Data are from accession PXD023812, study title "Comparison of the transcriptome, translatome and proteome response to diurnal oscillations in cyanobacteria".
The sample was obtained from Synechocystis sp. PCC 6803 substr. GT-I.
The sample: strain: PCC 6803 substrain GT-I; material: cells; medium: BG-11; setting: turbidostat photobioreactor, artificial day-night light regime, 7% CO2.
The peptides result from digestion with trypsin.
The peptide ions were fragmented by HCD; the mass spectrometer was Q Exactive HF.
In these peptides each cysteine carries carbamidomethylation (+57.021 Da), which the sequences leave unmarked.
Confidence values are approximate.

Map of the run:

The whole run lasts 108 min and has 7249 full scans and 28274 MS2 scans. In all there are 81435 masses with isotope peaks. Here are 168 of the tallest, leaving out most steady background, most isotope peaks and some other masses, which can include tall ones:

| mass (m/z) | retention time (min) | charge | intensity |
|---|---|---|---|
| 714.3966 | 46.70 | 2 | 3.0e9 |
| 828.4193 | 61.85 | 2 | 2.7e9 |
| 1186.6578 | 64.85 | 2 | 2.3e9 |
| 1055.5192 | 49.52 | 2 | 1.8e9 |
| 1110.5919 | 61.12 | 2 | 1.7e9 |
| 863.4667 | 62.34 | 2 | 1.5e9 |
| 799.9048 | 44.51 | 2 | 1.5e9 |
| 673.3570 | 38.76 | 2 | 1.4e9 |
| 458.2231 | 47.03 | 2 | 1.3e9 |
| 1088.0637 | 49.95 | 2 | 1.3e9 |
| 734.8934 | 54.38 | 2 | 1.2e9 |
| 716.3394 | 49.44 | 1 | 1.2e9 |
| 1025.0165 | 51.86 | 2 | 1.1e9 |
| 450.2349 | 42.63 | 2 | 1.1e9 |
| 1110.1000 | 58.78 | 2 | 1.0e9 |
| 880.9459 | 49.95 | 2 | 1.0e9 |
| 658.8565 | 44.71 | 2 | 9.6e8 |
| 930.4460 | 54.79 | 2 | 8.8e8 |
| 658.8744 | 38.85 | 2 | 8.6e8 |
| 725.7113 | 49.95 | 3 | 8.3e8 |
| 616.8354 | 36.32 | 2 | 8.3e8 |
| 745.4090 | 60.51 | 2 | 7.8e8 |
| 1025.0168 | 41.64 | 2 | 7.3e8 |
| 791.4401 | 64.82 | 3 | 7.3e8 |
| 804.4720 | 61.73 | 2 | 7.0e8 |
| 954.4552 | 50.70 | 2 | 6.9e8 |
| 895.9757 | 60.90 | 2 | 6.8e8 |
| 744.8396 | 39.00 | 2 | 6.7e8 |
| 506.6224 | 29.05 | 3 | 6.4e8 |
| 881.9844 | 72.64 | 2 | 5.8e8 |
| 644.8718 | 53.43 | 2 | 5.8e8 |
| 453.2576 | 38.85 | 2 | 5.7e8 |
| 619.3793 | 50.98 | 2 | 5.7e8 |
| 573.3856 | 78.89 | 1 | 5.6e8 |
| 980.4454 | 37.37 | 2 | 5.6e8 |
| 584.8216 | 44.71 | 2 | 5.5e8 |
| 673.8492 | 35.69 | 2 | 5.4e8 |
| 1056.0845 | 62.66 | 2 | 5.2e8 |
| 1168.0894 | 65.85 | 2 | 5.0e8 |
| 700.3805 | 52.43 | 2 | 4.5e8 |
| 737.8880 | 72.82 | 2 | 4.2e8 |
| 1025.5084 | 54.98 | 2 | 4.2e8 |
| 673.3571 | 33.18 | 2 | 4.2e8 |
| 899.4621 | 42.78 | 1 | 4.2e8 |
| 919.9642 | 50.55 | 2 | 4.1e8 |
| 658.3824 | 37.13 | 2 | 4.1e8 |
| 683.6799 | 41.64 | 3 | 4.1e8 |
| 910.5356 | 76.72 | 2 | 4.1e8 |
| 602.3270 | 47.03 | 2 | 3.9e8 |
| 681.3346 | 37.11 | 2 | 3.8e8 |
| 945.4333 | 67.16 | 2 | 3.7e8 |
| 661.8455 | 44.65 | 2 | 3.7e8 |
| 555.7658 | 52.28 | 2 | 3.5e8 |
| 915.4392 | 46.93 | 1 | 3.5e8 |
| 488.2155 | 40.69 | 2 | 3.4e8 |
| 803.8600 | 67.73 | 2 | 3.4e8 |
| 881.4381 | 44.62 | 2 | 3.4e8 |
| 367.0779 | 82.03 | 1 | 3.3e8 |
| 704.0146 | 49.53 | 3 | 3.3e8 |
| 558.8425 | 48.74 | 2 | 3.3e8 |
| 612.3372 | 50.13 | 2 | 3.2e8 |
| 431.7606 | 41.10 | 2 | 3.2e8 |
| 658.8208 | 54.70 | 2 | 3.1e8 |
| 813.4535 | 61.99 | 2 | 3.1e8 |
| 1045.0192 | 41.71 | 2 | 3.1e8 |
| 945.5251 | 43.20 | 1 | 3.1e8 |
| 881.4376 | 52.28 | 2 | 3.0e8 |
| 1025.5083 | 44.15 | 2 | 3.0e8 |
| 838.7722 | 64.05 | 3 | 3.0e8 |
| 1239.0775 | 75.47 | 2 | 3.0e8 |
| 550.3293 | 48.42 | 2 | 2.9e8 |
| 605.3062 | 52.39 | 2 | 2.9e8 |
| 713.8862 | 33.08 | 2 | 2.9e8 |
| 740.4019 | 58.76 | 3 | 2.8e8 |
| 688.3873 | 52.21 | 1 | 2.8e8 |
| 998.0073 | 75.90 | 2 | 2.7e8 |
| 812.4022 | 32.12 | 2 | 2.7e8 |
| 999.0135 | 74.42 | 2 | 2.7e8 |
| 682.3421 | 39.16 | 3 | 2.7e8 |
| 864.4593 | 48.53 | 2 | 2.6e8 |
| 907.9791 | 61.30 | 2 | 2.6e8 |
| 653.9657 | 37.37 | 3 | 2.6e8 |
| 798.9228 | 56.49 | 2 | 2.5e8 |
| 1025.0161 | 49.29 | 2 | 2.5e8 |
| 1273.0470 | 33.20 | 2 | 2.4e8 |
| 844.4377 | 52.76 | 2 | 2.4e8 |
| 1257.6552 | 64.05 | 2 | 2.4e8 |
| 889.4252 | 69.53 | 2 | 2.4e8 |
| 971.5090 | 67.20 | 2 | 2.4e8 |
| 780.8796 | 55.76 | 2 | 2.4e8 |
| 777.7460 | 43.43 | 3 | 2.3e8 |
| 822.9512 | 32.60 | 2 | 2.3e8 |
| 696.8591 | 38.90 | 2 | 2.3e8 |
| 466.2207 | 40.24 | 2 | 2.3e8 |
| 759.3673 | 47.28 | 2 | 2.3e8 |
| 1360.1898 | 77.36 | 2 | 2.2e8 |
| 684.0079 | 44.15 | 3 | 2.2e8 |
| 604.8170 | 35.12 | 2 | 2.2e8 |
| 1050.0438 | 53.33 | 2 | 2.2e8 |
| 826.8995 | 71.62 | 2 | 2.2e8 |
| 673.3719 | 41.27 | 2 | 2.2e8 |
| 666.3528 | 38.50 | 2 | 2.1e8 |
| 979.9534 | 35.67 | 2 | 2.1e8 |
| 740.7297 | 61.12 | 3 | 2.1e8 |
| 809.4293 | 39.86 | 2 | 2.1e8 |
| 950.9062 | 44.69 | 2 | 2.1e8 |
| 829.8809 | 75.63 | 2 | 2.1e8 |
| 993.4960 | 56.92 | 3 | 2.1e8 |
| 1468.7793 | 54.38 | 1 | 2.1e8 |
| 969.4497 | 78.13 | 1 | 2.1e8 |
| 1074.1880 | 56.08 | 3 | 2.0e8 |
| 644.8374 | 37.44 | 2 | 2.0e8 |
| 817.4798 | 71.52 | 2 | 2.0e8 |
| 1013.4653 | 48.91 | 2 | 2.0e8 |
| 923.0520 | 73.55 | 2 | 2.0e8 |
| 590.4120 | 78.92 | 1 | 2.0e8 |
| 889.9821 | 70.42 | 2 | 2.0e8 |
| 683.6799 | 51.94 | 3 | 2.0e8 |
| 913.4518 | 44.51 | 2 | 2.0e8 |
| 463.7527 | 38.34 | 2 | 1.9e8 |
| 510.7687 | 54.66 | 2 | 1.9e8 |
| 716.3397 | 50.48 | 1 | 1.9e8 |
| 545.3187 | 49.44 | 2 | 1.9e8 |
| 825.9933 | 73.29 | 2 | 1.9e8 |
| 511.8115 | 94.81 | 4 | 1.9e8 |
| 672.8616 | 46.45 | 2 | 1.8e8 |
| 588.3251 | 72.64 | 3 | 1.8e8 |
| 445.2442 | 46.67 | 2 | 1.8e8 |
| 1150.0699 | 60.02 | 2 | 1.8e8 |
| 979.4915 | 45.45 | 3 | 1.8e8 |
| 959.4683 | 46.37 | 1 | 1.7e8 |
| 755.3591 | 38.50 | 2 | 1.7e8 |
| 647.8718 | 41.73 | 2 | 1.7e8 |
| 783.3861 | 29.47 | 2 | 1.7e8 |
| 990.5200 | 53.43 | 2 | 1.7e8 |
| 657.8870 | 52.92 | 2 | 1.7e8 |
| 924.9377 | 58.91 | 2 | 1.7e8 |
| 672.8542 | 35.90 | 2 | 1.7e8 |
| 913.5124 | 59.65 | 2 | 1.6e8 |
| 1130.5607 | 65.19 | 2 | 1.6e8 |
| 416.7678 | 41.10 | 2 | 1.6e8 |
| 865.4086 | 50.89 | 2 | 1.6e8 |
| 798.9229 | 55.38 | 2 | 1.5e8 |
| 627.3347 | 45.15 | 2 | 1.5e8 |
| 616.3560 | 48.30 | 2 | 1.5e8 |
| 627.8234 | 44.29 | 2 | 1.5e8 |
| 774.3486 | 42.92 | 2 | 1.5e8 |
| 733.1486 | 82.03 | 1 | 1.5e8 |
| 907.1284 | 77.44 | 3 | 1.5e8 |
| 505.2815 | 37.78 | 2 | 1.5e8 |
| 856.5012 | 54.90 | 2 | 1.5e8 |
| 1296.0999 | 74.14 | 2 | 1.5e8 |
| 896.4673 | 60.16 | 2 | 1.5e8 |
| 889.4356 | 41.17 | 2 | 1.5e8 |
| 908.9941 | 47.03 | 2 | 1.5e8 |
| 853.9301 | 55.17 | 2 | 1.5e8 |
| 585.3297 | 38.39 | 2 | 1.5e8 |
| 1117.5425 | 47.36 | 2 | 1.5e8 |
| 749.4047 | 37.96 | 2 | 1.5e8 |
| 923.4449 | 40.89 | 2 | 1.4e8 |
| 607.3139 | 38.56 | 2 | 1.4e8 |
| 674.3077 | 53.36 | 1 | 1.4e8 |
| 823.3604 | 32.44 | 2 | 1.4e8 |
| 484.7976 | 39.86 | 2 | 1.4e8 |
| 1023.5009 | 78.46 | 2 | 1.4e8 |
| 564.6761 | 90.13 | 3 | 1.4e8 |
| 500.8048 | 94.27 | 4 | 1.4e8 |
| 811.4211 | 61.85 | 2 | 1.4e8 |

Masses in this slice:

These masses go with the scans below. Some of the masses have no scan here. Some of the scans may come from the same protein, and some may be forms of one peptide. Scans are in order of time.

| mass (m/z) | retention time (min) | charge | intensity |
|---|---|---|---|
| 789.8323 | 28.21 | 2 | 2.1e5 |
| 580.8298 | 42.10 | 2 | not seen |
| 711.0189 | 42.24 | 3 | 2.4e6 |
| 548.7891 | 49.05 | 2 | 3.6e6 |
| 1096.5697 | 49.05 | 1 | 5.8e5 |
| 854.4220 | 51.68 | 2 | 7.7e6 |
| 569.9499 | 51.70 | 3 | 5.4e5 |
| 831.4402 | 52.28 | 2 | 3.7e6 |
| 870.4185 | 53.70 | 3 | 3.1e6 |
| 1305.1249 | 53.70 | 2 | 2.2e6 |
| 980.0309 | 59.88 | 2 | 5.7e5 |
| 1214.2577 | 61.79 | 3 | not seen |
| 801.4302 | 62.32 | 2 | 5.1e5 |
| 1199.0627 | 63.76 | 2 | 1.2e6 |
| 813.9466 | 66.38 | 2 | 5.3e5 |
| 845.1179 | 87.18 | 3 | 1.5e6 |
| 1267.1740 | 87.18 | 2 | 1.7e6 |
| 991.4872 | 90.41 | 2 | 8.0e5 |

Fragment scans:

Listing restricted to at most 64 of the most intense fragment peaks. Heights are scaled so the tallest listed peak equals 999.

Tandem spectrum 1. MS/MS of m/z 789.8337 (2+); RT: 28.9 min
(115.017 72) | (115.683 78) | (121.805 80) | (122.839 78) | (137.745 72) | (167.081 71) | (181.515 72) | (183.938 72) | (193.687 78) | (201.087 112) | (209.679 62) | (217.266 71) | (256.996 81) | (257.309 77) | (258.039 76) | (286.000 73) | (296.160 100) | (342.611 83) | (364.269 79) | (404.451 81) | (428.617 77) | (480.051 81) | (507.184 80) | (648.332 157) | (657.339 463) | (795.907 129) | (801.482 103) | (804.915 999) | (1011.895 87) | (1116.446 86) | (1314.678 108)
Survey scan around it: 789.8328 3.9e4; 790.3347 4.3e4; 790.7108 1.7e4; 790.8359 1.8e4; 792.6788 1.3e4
Annotation: no ion series assigned
Best candidate: not identified

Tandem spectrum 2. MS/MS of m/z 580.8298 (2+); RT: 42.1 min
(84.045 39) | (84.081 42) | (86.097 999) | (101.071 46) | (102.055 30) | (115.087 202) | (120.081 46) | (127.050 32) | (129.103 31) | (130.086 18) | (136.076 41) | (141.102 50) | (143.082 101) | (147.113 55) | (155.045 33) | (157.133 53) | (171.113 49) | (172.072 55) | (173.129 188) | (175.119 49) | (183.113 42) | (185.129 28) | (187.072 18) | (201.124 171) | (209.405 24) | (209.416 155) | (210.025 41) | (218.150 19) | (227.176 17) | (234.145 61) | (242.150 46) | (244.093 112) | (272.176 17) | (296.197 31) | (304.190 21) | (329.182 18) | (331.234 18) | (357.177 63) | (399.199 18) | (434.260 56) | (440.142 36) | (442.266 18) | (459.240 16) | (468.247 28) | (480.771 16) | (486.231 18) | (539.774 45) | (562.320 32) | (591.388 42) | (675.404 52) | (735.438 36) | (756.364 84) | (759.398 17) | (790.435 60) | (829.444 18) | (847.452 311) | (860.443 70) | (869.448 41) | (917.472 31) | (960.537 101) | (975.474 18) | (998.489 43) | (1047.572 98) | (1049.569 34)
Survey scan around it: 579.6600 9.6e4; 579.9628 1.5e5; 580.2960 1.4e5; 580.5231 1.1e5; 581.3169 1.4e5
Annotation: 84.045 Imm-Q-NH3, 84.081 Imm-K-NH3, 86.097 Imm-L/I, 101.071 Imm-Q, 129.103 y1-H2O, 130.086 y1-NH3, 147.113 y1, 171.113 internal-IG, 173.129 a2, 183.113 b2-H2O, 201.124 b2, 234.145 y2, 242.150 internal-LQ, 296.197 b3-H2O, 329.182 internal-QTV, 357.177 internal-DLQ, 434.260 y4, 442.266 internal-LQTV, 468.247 b5-H2O, 480.771 y9++, 562.320 y5, 675.404 y6, 790.435 y7, 829.444 y8-H2O, 847.452 y8, 960.537 y9, 1047.572 y10
Best candidate: LSIGDLQTVSK
Confidence: confident, 99%
From: Helicase of the snf2/rad54 family (sll1366, P74552)

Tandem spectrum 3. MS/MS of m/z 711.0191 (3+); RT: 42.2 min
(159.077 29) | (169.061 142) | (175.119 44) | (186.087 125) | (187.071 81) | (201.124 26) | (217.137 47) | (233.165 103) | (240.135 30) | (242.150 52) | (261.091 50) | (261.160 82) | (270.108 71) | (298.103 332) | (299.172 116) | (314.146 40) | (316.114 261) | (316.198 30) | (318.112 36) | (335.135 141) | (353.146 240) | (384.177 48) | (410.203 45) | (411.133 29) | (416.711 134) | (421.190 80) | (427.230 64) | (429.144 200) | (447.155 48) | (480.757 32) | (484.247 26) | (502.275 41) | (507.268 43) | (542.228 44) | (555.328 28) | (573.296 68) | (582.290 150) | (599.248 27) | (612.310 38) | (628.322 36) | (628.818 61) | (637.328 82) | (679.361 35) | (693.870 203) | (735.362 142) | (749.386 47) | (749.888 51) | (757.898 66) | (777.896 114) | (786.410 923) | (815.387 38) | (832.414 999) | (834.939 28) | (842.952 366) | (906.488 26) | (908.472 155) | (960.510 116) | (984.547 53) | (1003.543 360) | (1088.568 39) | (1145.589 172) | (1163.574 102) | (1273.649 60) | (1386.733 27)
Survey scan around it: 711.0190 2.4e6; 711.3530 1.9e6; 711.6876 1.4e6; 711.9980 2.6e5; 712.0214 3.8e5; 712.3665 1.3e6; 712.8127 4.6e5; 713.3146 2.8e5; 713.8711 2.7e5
Annotation: 159.077 a2, 169.061 b2-H2O, 175.119 y1, 186.087 internal-GQ, 187.071 b2, 242.150 internal-QL, 261.091 internal-EM, 298.103 b3-H2O, 299.172 internal-LGQ, 314.146 internal-QGQ, 316.114 b3, 318.112 internal-GEM, 416.711 y7++, 427.230 internal-GQLQ, 429.144 b4-H2O, 447.155 b4, 480.757 y8++, 507.268 y4, 542.228 b5-H2O, 573.296 y10++, 599.248 b6-H2O, 628.818 y11-NH3++, 637.328 y11++, 693.870 y12++, 735.362 y6, 749.386 y13-NH3++, 749.888 y13-NH3++ 13C, 757.898 y13++, 777.896 y14-NH3++, 786.410 y14++, 815.387 y7-NH3, 832.414 y7, 842.952 y15++, 908.472 y16++, 960.510 y8, 1088.568 y9, 1145.589 y10, 1273.649 y11, 1386.733 y12
Best candidate: EGEMLGQLQGQKPPMFNAR
Confidence: confident, 99%
From: WD repeat-containing protein slr1409 (slr1409, P73594)

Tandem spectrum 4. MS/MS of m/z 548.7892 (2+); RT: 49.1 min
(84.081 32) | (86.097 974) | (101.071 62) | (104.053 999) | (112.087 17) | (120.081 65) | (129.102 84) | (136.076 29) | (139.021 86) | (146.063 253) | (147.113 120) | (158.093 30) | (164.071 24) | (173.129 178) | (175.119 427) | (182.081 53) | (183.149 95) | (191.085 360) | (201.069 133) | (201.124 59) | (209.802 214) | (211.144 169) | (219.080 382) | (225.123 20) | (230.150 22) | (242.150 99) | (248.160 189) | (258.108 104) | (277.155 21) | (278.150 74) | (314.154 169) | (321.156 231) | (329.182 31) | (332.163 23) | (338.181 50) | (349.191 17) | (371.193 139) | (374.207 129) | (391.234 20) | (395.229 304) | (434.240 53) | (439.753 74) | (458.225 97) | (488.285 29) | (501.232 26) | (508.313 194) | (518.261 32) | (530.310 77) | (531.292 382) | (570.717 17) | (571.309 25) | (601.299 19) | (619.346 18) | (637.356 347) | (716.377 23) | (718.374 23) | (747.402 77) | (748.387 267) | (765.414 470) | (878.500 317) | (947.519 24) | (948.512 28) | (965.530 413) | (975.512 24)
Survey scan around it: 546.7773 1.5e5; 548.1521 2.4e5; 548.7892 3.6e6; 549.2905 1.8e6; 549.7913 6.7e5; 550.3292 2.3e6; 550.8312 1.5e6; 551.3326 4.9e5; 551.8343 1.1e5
Annotation: 84.081 Imm-K-NH3, 86.097 Imm-L/I, 101.071 Imm-Q, 104.053 Imm-M, 120.081 Imm-F, 129.102 y1-H2O, 147.113 y1, 173.129 internal-SI-CO, 191.085 a2, 201.069 b2-H2O, 201.124 internal-SI, 219.080 b2, 230.150 y2-H2O, 242.150 internal-IQ, 248.160 y2, 258.108 internal-QE, 314.154 b3-H2O, 329.182 internal-SIQ, 332.163 b3, 371.193 internal-IQE, 374.207 y6-H2O++, 395.229 y3, 439.753 y7++, 458.225 internal-SIQE, 508.313 y4, 518.261 internal-QEIF, 619.346 y5-H2O, 637.356 y5, 747.402 y6-H2O, 748.387 y6-NH3, 765.414 y6, 878.500 y7, 947.519 y8-H2O, 948.512 y8-NH3, 965.530 y8
Best candidate: MSIQEIFTK
Confidence: confident, 99%
From: Slr1970 protein (slr1970, P74113)

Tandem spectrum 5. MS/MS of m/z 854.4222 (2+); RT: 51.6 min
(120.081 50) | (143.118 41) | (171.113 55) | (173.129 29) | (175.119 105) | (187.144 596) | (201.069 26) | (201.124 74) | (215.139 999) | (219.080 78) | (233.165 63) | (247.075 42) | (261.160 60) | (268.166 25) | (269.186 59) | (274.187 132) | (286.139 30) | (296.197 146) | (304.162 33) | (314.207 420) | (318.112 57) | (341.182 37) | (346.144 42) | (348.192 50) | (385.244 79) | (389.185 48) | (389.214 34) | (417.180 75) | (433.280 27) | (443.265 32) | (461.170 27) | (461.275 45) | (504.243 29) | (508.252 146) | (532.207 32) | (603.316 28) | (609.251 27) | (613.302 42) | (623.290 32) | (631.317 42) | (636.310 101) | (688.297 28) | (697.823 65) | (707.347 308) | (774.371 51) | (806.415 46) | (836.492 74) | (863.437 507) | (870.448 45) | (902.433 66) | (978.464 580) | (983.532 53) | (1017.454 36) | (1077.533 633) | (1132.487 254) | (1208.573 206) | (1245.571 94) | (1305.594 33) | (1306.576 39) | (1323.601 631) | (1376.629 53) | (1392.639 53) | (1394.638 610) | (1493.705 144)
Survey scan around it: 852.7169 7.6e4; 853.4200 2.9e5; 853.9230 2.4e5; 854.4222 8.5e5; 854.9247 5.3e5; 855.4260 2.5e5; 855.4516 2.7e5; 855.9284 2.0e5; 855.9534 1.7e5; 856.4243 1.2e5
Annotation: 120.081 Imm-F, 143.118 internal-VA-CO, 171.113 internal-VA, 175.119 y1, 187.144 a2, 215.139 b2, 219.080 internal-N(deam)M-CO, 247.075 internal-N(deam)M, 286.139 internal-VAN(deam), 296.197 b3-H2O, 304.162 y2, 314.207 b3, 318.112 internal-AN(deam)M, 346.144 internal-N(deam)MV, 385.244 b4, 417.180 internal-VAN(deam)M, 461.170 internal-N(deam)MVD, 508.252 y4, 603.316 a6, 613.302 b6-H2O, 631.317 b6, 636.310 y5, 697.823 y13++, 707.347 y6, 806.415 y7, 863.437 y8, 902.433 b9, 978.464 y9, 1077.533 y10, 1208.573 y11, 1305.594 y12-H2O, 1306.576 y12-NH3, 1323.601 y12, 1376.629 y13-H2O, 1394.638 y13, 1493.705 y14
Best candidate: TLVAN(deam)MVDGVAQGFER
Confidence: confident, 99%
From: Large ribosomal subunit protein uL6 (rplF, P73306)

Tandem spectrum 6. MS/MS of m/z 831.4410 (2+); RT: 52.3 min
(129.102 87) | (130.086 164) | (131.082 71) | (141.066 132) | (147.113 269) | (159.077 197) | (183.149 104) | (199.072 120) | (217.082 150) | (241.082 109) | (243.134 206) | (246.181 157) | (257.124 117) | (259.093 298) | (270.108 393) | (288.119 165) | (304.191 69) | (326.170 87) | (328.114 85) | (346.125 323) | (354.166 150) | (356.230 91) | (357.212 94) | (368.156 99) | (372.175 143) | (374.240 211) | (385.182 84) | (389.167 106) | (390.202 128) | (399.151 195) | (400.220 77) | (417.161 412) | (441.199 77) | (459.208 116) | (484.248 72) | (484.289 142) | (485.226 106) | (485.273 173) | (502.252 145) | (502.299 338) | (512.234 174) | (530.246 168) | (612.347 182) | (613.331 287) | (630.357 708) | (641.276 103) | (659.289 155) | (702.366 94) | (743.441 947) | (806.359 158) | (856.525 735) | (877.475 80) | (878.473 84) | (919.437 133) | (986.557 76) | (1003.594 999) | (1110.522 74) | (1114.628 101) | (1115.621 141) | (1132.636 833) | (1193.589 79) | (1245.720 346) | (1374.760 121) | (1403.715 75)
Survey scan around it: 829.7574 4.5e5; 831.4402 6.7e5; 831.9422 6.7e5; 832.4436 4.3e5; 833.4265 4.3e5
Annotation: 129.102 y1-H2O, 130.086 y1-NH3, 131.082 a2, 141.066 b2-H2O, 147.113 y1, 159.077 b2, 199.072 internal-SE-H2O, 217.082 internal-SE, 241.082 internal-EE-H2O, 243.134 internal-EL, 246.181 y2, 257.124 internal-QQ, 259.093 internal-EE, 270.108 b3-H2O, 288.119 b3, 328.114 internal-SEE-H2O, 346.125 internal-SEE, 354.166 internal-EEL-H2O, 356.230 y3-H2O, 357.212 y3-NH3, 372.175 internal-EEL, 374.240 y3, 385.182 internal-QQQ, 389.167 a4, 390.202 internal-LEF, 399.151 b4-H2O, 417.161 b4, 459.208 internal-SEEL, 484.248 internal-QQQV, 484.289 y4-H2O, 485.273 y4-NH3, 502.252 a5, 502.299 y4, 512.234 b5-H2O, 530.246 b5, 613.331 y5-NH3, 630.357 y5, 641.276 b6-H2O, 659.289 b6, 743.441 y6, 806.359 b7, 856.525 y7, 919.437 b8, 1003.594 y8, 1114.628 y9-H2O, 1132.636 y9, 1245.720 y10, 1374.760 y11
Best candidate: ASEELEFLIQQQVK
Confidence: confident, 99%
From: Slr1970 protein (slr1970, P74113)

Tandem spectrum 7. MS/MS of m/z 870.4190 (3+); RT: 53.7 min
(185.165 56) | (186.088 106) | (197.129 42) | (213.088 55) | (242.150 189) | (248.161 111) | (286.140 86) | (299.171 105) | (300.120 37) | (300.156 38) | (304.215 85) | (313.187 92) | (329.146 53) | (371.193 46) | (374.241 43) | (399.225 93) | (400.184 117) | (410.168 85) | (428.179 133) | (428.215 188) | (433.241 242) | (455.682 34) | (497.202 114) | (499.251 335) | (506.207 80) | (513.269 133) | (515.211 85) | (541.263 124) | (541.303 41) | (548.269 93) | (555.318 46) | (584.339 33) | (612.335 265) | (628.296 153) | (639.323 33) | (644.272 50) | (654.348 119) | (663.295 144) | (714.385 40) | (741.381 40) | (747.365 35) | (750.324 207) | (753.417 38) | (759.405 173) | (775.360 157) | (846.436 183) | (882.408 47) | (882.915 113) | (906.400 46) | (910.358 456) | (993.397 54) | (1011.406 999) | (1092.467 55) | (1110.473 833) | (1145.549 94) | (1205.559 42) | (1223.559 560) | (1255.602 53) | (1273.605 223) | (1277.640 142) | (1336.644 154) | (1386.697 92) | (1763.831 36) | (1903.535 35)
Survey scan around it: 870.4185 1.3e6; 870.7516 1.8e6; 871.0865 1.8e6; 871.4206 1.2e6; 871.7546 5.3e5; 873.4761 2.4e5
Annotation: 186.088 internal-GQ, 213.088 internal-PD, 242.150 b3, 248.161 y2, 286.140 internal-VAD, 300.120 internal-SPD, 300.156 internal-DAI, 313.187 b4, 371.193 internal-ADAI, 428.179 internal-PDSQ, 428.215 b5, 433.241 y4, 455.682 y8++, 497.202 y9-H2O++, 499.251 b6, 506.207 y9++, 541.263 internal-PDSQI, 548.269 y5, 584.339 a7, 612.335 b7, 654.348 internal-PDSQII, 663.295 y6, 750.324 y7, 759.405 b8, 846.436 b9, 882.408 y16++, 910.358 y8, 993.397 y9-H2O, 1011.406 y9, 1092.467 y10-H2O, 1110.473 y10, 1145.549 b12, 1223.559 y11, 1255.602 b13-H2O, 1273.605 b13, 1336.644 y12, 1386.697 b14
Best candidate: AAVADAIFSPDSQIIVTCSDDGQTK
Confidence: confident, 99%
From: WD repeat-containing protein slr1409 (slr1409, P73594)

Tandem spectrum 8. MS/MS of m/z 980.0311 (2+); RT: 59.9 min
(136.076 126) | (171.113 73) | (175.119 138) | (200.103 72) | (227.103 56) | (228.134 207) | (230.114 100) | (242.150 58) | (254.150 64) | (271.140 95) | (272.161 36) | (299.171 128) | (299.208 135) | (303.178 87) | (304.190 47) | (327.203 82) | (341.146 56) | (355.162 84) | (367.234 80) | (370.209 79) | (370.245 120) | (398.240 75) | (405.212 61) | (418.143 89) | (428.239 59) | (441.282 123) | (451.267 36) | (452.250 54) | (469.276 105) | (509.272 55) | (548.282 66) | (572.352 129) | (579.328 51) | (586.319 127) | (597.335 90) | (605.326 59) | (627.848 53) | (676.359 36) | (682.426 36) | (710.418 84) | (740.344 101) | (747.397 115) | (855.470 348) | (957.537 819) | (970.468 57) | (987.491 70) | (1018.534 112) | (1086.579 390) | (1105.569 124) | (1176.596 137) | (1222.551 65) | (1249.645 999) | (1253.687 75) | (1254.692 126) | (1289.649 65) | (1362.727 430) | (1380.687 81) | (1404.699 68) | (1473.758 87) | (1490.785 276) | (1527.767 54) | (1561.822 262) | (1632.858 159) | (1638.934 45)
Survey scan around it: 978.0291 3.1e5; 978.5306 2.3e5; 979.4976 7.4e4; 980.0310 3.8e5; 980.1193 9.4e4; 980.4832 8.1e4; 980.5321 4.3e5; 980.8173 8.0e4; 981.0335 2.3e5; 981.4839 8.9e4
Annotation: 136.076 Imm-Y, 171.113 b2, 175.119 y1, 200.103 internal-AQ, 227.103 internal-EP, 228.134 b3, 230.114 internal-AAS, 242.150 internal-QI, 254.150 internal-ASL-H2O, 271.140 internal-AAQ, 272.161 internal-ASL, 299.171 internal-GVAA, 299.208 a4, 327.203 b4, 370.209 internal-VAAQ, 370.245 a5, 398.240 b5, 405.212 y3, 441.282 a6, 451.267 b6-H2O, 469.276 b6, 579.328 b7-H2O, 597.335 b7, 605.326 y5, 676.359 y6, 682.426 a8, 710.418 b8, 747.397 y7, 855.470 b9-H2O, 957.537 y9, 1086.579 y10, 1249.645 y11, 1362.727 y12, 1473.758 y13-NH3, 1490.785 y13, 1561.822 y14, 1632.858 y15
Best candidate: GLGVAAQIYEPIAASLTER
Confidence: confident, 99%
From: Helicase of the snf2/rad54 family (sll1366, P74552)

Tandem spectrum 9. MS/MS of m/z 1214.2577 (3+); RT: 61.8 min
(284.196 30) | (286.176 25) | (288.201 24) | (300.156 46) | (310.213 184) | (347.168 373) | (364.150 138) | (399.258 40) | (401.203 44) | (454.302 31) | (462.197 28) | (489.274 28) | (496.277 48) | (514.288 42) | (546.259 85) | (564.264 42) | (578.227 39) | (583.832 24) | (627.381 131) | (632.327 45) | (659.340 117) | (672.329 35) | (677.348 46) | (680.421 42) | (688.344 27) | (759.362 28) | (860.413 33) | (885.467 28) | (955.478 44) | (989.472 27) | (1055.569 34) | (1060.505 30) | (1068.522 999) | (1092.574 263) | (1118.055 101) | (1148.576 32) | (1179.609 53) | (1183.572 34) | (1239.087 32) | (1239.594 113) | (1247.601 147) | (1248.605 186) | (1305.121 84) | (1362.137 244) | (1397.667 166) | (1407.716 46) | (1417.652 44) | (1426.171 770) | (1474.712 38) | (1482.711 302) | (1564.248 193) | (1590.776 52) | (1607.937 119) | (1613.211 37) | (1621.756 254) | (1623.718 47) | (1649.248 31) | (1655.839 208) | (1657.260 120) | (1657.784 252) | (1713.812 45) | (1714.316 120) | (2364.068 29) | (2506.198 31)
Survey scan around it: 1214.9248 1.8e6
Annotation: 286.176 internal-TLA, 300.156 internal-LAD, 310.213 b3-H2O, 347.168 y3, 399.258 b4, 401.203 internal-TLAD, 462.197 y4, 496.277 b5-H2O, 514.288 b5, 659.340 b6-H2O, 672.329 y6, 677.348 b6, 759.362 y7, 860.413 y8, 955.478 y17++, 1068.522 y19++, 1118.055 y20++, 1183.572 y21++, 1239.087 y22-NH3++, 1247.601 y22++, 1305.121 y23++, 1362.137 y24++, 1397.667 y25++, 1417.652 y26-NH3++, 1426.171 y26++, 1482.711 y27++, 1564.248 y28++, 1590.776 y15, 1621.756 y29++, 1657.260 y30++, 1713.812 y31++, 1714.316 y31++ 13C
Best candidate: LTLADYLGANDQMVPERYPGFSTLQTSPLDGDR
Confidence: confident, 99%
From: Sll1532 protein (sll1532, P74351)

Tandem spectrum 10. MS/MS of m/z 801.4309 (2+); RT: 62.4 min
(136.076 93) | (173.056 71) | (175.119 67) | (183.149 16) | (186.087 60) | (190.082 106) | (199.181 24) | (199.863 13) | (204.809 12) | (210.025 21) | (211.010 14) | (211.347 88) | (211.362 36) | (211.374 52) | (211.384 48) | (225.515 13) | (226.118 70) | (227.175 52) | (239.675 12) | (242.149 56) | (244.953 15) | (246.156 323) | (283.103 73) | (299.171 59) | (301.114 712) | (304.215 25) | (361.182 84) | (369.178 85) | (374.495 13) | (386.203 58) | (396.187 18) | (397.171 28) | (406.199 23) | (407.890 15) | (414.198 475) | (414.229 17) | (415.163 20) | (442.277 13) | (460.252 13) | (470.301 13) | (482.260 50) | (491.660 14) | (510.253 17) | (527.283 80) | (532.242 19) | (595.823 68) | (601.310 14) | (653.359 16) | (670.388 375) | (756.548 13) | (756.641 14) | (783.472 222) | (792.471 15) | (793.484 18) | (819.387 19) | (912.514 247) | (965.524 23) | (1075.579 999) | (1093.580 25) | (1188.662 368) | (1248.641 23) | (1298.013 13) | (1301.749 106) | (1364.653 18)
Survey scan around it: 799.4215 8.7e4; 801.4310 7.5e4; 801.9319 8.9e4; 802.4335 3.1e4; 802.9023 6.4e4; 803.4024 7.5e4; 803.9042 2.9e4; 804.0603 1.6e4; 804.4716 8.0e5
Annotation: 136.076 Imm-Y, 173.056 b2, 175.119 y1, 186.087 internal-GQ, 199.181 internal-LI-CO, 227.175 internal-LI, 242.149 internal-QL, 246.156 y2, 283.103 b3-H2O, 299.171 internal-GQL, 301.114 b3, 361.182 y3, 386.203 a4, 396.187 b4-H2O, 397.171 b4-NH3, 406.199 internal-IYE, 414.198 b4, 460.252 y4, 510.253 b5-NH3, 527.283 b5, 653.359 y6-NH3, 670.388 y6, 783.472 y7, 819.387 b7, 912.514 y8, 1075.579 y9, 1188.662 y10, 1301.749 y11
Best candidate: DGQLIYELPLVN(deam)AR
Confidence: confident, 99%
From: WD repeat-containing protein slr1409 (slr1409, P73594)

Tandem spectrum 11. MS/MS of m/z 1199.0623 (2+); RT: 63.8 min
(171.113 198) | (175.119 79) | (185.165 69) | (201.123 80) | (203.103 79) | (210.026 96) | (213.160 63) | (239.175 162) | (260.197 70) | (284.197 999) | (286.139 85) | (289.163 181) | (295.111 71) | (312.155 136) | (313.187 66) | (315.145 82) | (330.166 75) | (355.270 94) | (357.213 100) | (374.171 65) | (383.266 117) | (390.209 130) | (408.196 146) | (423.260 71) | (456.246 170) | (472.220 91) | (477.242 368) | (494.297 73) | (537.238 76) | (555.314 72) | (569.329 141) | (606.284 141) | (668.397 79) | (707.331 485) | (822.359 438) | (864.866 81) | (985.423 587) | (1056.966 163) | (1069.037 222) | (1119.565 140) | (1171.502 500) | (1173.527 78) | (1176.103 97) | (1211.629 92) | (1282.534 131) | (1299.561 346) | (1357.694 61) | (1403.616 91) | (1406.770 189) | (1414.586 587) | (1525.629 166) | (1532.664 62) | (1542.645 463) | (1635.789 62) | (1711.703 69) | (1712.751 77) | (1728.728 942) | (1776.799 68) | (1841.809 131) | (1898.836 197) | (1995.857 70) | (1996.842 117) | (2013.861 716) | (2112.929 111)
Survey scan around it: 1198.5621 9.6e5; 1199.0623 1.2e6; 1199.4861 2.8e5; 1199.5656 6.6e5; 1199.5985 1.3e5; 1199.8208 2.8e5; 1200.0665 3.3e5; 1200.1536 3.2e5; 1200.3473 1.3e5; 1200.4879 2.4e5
Annotation: 171.113 b2, 175.119 y1, 185.165 internal-LV-CO, 213.160 internal-LV, 284.197 b3, 286.139 internal-N(deam)GI, 289.163 y3, 315.145 internal-WQ, 355.270 a4, 383.266 b4, 390.209 y4, 472.220 internal-N(deam)GIW, 477.242 y5, 555.314 b6, 606.284 y6, 668.397 b7, 707.331 y7, 822.359 y8, 864.866 y14++, 985.423 y9, 1056.966 y18++, 1171.502 y10, 1282.534 y11-NH3, 1299.561 y11, 1414.586 y12, 1525.629 y13-NH3, 1542.645 y13, 1711.703 y14-NH3, 1728.728 y14, 1841.809 y15, 1898.836 y16, 1995.857 y17-H2O, 1996.842 y17-NH3, 2013.861 y17, 2112.929 y18
Best candidate: GLLVN(deam)GIWQDQWYDTESTGGR at M+1
Confidence: probable, 90%
From: Slr0605 protein (slr0605, P74752)

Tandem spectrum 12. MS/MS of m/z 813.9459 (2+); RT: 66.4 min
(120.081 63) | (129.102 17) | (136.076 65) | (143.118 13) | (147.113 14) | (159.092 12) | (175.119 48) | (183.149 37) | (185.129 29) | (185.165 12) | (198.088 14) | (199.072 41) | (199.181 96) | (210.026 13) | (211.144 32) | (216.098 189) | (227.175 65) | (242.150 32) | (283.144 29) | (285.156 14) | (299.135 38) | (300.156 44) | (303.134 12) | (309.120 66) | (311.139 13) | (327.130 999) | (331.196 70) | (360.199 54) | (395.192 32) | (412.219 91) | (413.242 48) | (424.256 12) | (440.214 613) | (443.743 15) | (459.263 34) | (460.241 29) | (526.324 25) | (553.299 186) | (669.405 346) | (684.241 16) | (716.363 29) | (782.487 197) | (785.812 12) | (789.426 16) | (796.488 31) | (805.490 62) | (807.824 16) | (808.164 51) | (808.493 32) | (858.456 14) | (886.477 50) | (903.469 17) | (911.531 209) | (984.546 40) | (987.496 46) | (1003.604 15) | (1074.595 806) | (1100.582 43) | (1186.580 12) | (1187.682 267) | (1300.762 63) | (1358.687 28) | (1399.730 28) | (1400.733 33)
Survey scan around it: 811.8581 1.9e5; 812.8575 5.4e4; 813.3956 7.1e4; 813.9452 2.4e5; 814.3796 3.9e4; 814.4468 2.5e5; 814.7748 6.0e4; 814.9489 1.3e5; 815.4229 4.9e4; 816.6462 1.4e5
Annotation: 136.076 Imm-Y, 175.119 y1, 183.149 internal-LP-CO, 199.072 b2, 199.181 internal-LI-CO, 211.144 internal-LP, 227.175 internal-LI, 242.150 internal-QL, 285.156 internal-VNA, 299.135 a3, 309.120 b3-H2O, 327.130 b3, 360.199 y3, 412.219 a4, 424.256 internal-PLVN, 440.214 b4, 459.263 y4, 553.299 b5, 669.405 y6, 716.363 b6, 782.487 y7, 911.531 y8, 1074.595 y9, 1187.682 y10, 1300.762 y11
Best candidate: (+26)-DGQLIYELPLVNAR
Confidence: probable, 90%
From: WD repeat-containing protein slr1409 (slr1409, P73594)

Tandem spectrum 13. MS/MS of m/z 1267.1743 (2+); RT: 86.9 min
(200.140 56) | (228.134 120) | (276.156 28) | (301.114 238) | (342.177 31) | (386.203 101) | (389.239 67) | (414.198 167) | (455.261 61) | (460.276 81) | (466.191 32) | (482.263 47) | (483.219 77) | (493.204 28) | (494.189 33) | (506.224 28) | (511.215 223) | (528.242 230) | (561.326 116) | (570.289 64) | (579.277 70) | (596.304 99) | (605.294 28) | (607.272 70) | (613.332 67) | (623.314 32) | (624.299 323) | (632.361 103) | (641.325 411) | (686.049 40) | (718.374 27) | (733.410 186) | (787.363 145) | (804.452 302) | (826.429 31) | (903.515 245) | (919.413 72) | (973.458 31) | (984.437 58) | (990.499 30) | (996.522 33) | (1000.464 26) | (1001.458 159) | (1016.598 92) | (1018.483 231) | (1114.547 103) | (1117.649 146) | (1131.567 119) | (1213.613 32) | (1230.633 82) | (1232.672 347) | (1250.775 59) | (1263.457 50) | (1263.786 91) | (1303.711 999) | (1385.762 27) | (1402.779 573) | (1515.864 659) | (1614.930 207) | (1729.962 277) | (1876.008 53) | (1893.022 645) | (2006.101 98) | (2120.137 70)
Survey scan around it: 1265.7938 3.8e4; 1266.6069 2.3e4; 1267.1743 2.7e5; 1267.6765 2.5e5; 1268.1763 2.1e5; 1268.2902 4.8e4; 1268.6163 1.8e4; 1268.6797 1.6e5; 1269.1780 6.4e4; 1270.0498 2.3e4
Annotation: 200.140 internal-NL-CO, 228.134 internal-NL, 276.156 y2, 301.114 b3, 342.177 internal-NLN, 386.203 a4, 389.239 y3, 414.198 b4, 455.261 internal-NLNI, 460.276 y4, 506.224 internal-NIYD, 511.215 b5-NH3, 528.242 b5, 561.326 y5, 613.332 a6, 623.314 b6-H2O, 624.299 b6-NH3, 632.361 y6, 641.325 b6, 733.410 y7, 787.363 b7-NH3, 804.452 y8, 903.515 y9, 919.413 b8, 1000.464 b9-H2O, 1001.458 b9-NH3, 1016.598 y10, 1018.483 b9, 1114.547 b10-NH3, 1117.649 y11, 1131.567 b10, 1213.613 b11-NH3, 1230.633 b11, 1232.672 y12, 1303.711 y13, 1385.762 y14-NH3, 1402.779 y14, 1515.864 y15, 1614.930 y16, 1729.962 y17, 1876.008 y18-NH3, 1893.022 y18, 2006.101 y19, 2120.137 y20
Best candidate: ADNLNIYDVLVADTIVATATALEK
Confidence: confident, 99%
From: Large ribosomal subunit protein uL4 (rplD, P73319)

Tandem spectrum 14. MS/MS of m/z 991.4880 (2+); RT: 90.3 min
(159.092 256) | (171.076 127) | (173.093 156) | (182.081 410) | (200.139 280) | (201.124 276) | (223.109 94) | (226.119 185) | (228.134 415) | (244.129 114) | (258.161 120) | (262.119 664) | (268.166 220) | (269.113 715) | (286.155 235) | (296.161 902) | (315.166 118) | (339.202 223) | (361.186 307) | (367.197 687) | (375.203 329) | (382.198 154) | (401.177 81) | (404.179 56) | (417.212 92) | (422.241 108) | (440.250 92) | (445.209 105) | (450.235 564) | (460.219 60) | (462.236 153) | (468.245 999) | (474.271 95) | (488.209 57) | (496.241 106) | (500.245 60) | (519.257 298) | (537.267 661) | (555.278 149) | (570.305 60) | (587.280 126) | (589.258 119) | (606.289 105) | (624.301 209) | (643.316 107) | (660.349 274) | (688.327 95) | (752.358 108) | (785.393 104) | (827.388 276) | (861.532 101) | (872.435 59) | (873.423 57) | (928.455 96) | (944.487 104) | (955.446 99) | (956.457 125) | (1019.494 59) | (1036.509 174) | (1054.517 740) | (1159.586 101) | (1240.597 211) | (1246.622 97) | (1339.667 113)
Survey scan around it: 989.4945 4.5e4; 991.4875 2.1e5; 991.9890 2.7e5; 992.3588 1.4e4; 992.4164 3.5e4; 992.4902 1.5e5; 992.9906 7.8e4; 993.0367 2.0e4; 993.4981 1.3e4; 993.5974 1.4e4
Annotation: 159.092 Imm-W, 173.093 internal-AT, 182.081 y1, 200.139 internal-QV-CO, 201.124 internal-LS, 226.119 internal-AAT-H2O, 228.134 internal-QV, 244.129 internal-AAT, 258.161 internal-VW-CO, 262.119 internal-FN, 268.166 a3, 269.113 y2, 286.155 internal-VW, 296.161 b3, 315.166 internal-NLS, 339.202 a4, 361.186 internal-VFN, 367.197 b4, 375.203 internal-FNL, 382.198 y3, 401.177 internal-SQGQ, 404.179 internal-TSSQ, 440.250 a5, 450.235 b5-H2O, 462.236 internal-FNLS, 468.245 b5, 474.271 internal-VFNL, 496.241 y4, 537.267 b6-H2O, 555.278 b6, 624.301 b7-H2O, 752.358 b8-H2O, 827.388 b9, 928.455 y7, 955.446 b10, 1036.509 b11-H2O, 1054.517 b11, 1240.597 b12, 1339.667 b13
Best candidate: (pyro)-QLAATSSQGQVWVFNLSY
Confidence: confident, 99%
From: WD repeat-containing protein slr1409 (slr1409, P73594)

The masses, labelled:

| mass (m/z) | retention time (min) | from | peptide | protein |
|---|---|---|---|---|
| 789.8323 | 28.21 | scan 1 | unlabelled | - |
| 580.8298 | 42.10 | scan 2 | LSIGDLQTVSK | Helicase of the snf2/rad54 family (P74552) |
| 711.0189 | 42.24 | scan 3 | EGEMLGQLQGQKPPMFNAR | slr1409 |
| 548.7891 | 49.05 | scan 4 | MSIQEIFTK | Slr1970 protein (P74113) |
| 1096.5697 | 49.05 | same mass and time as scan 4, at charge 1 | MSIQEIFTK | Slr1970 protein (P74113) |
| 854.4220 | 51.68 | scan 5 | TLVAN(deam)MVDGVAQGFER | rplF |
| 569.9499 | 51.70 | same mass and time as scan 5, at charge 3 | TLVAN(deam)MVDGVAQGFER | rplF |
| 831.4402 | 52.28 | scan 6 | ASEELEFLIQQQVK | Slr1970 protein (P74113) |
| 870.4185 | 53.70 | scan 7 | AAVADAIFSPDSQIIVTCSDDGQTK | slr1409 |
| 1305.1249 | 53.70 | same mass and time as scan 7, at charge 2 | AAVADAIFSPDSQIIVTCSDDGQTK | slr1409 |
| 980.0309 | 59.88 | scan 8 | GLGVAAQIYEPIAASLTER | Helicase of the snf2/rad54 family (P74552) |
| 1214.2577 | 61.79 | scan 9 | LTLADYLGANDQMVPERYPGFSTLQTSPLDGDR | Sll1532 protein (P74351) |
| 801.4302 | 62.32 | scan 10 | DGQLIYELPLVN(deam)AR | slr1409 |
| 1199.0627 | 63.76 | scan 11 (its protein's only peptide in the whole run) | GLLVN(deam)GIWQDQWYDTESTGGR at M+1 | Slr0605 protein (P74752) (rests on one peptide) |
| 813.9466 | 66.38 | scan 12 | (+26)-DGQLIYELPLVNAR | slr1409 |
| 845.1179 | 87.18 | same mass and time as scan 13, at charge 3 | ADNLNIYDVLVADTIVATATALEK | rplD |
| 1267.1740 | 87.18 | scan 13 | ADNLNIYDVLVADTIVATATALEK | rplD |
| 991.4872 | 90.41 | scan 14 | (pyro)-QLAATSSQGQVWVFNLSY | slr1409 |

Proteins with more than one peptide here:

- Scans 2 and 8: 2 peptides of Helicase of the snf2/rad54 family (sll1366, P74552). These scans cover residues 353-371 and 509-519 of its 1039 residues.
- Scans 3, 7, 10, 12 and 14: 4 peptides of WD repeat-containing protein slr1409 (slr1409, P73594). These scans cover residues 79-97, 132-156, 284-297 and 309-326 of its 326 residues.
- Scans 4 and 6: 2 peptides of Slr1970 protein (slr1970, P74113). These scans cover residues 1-9 and 120-133 of its 173 residues.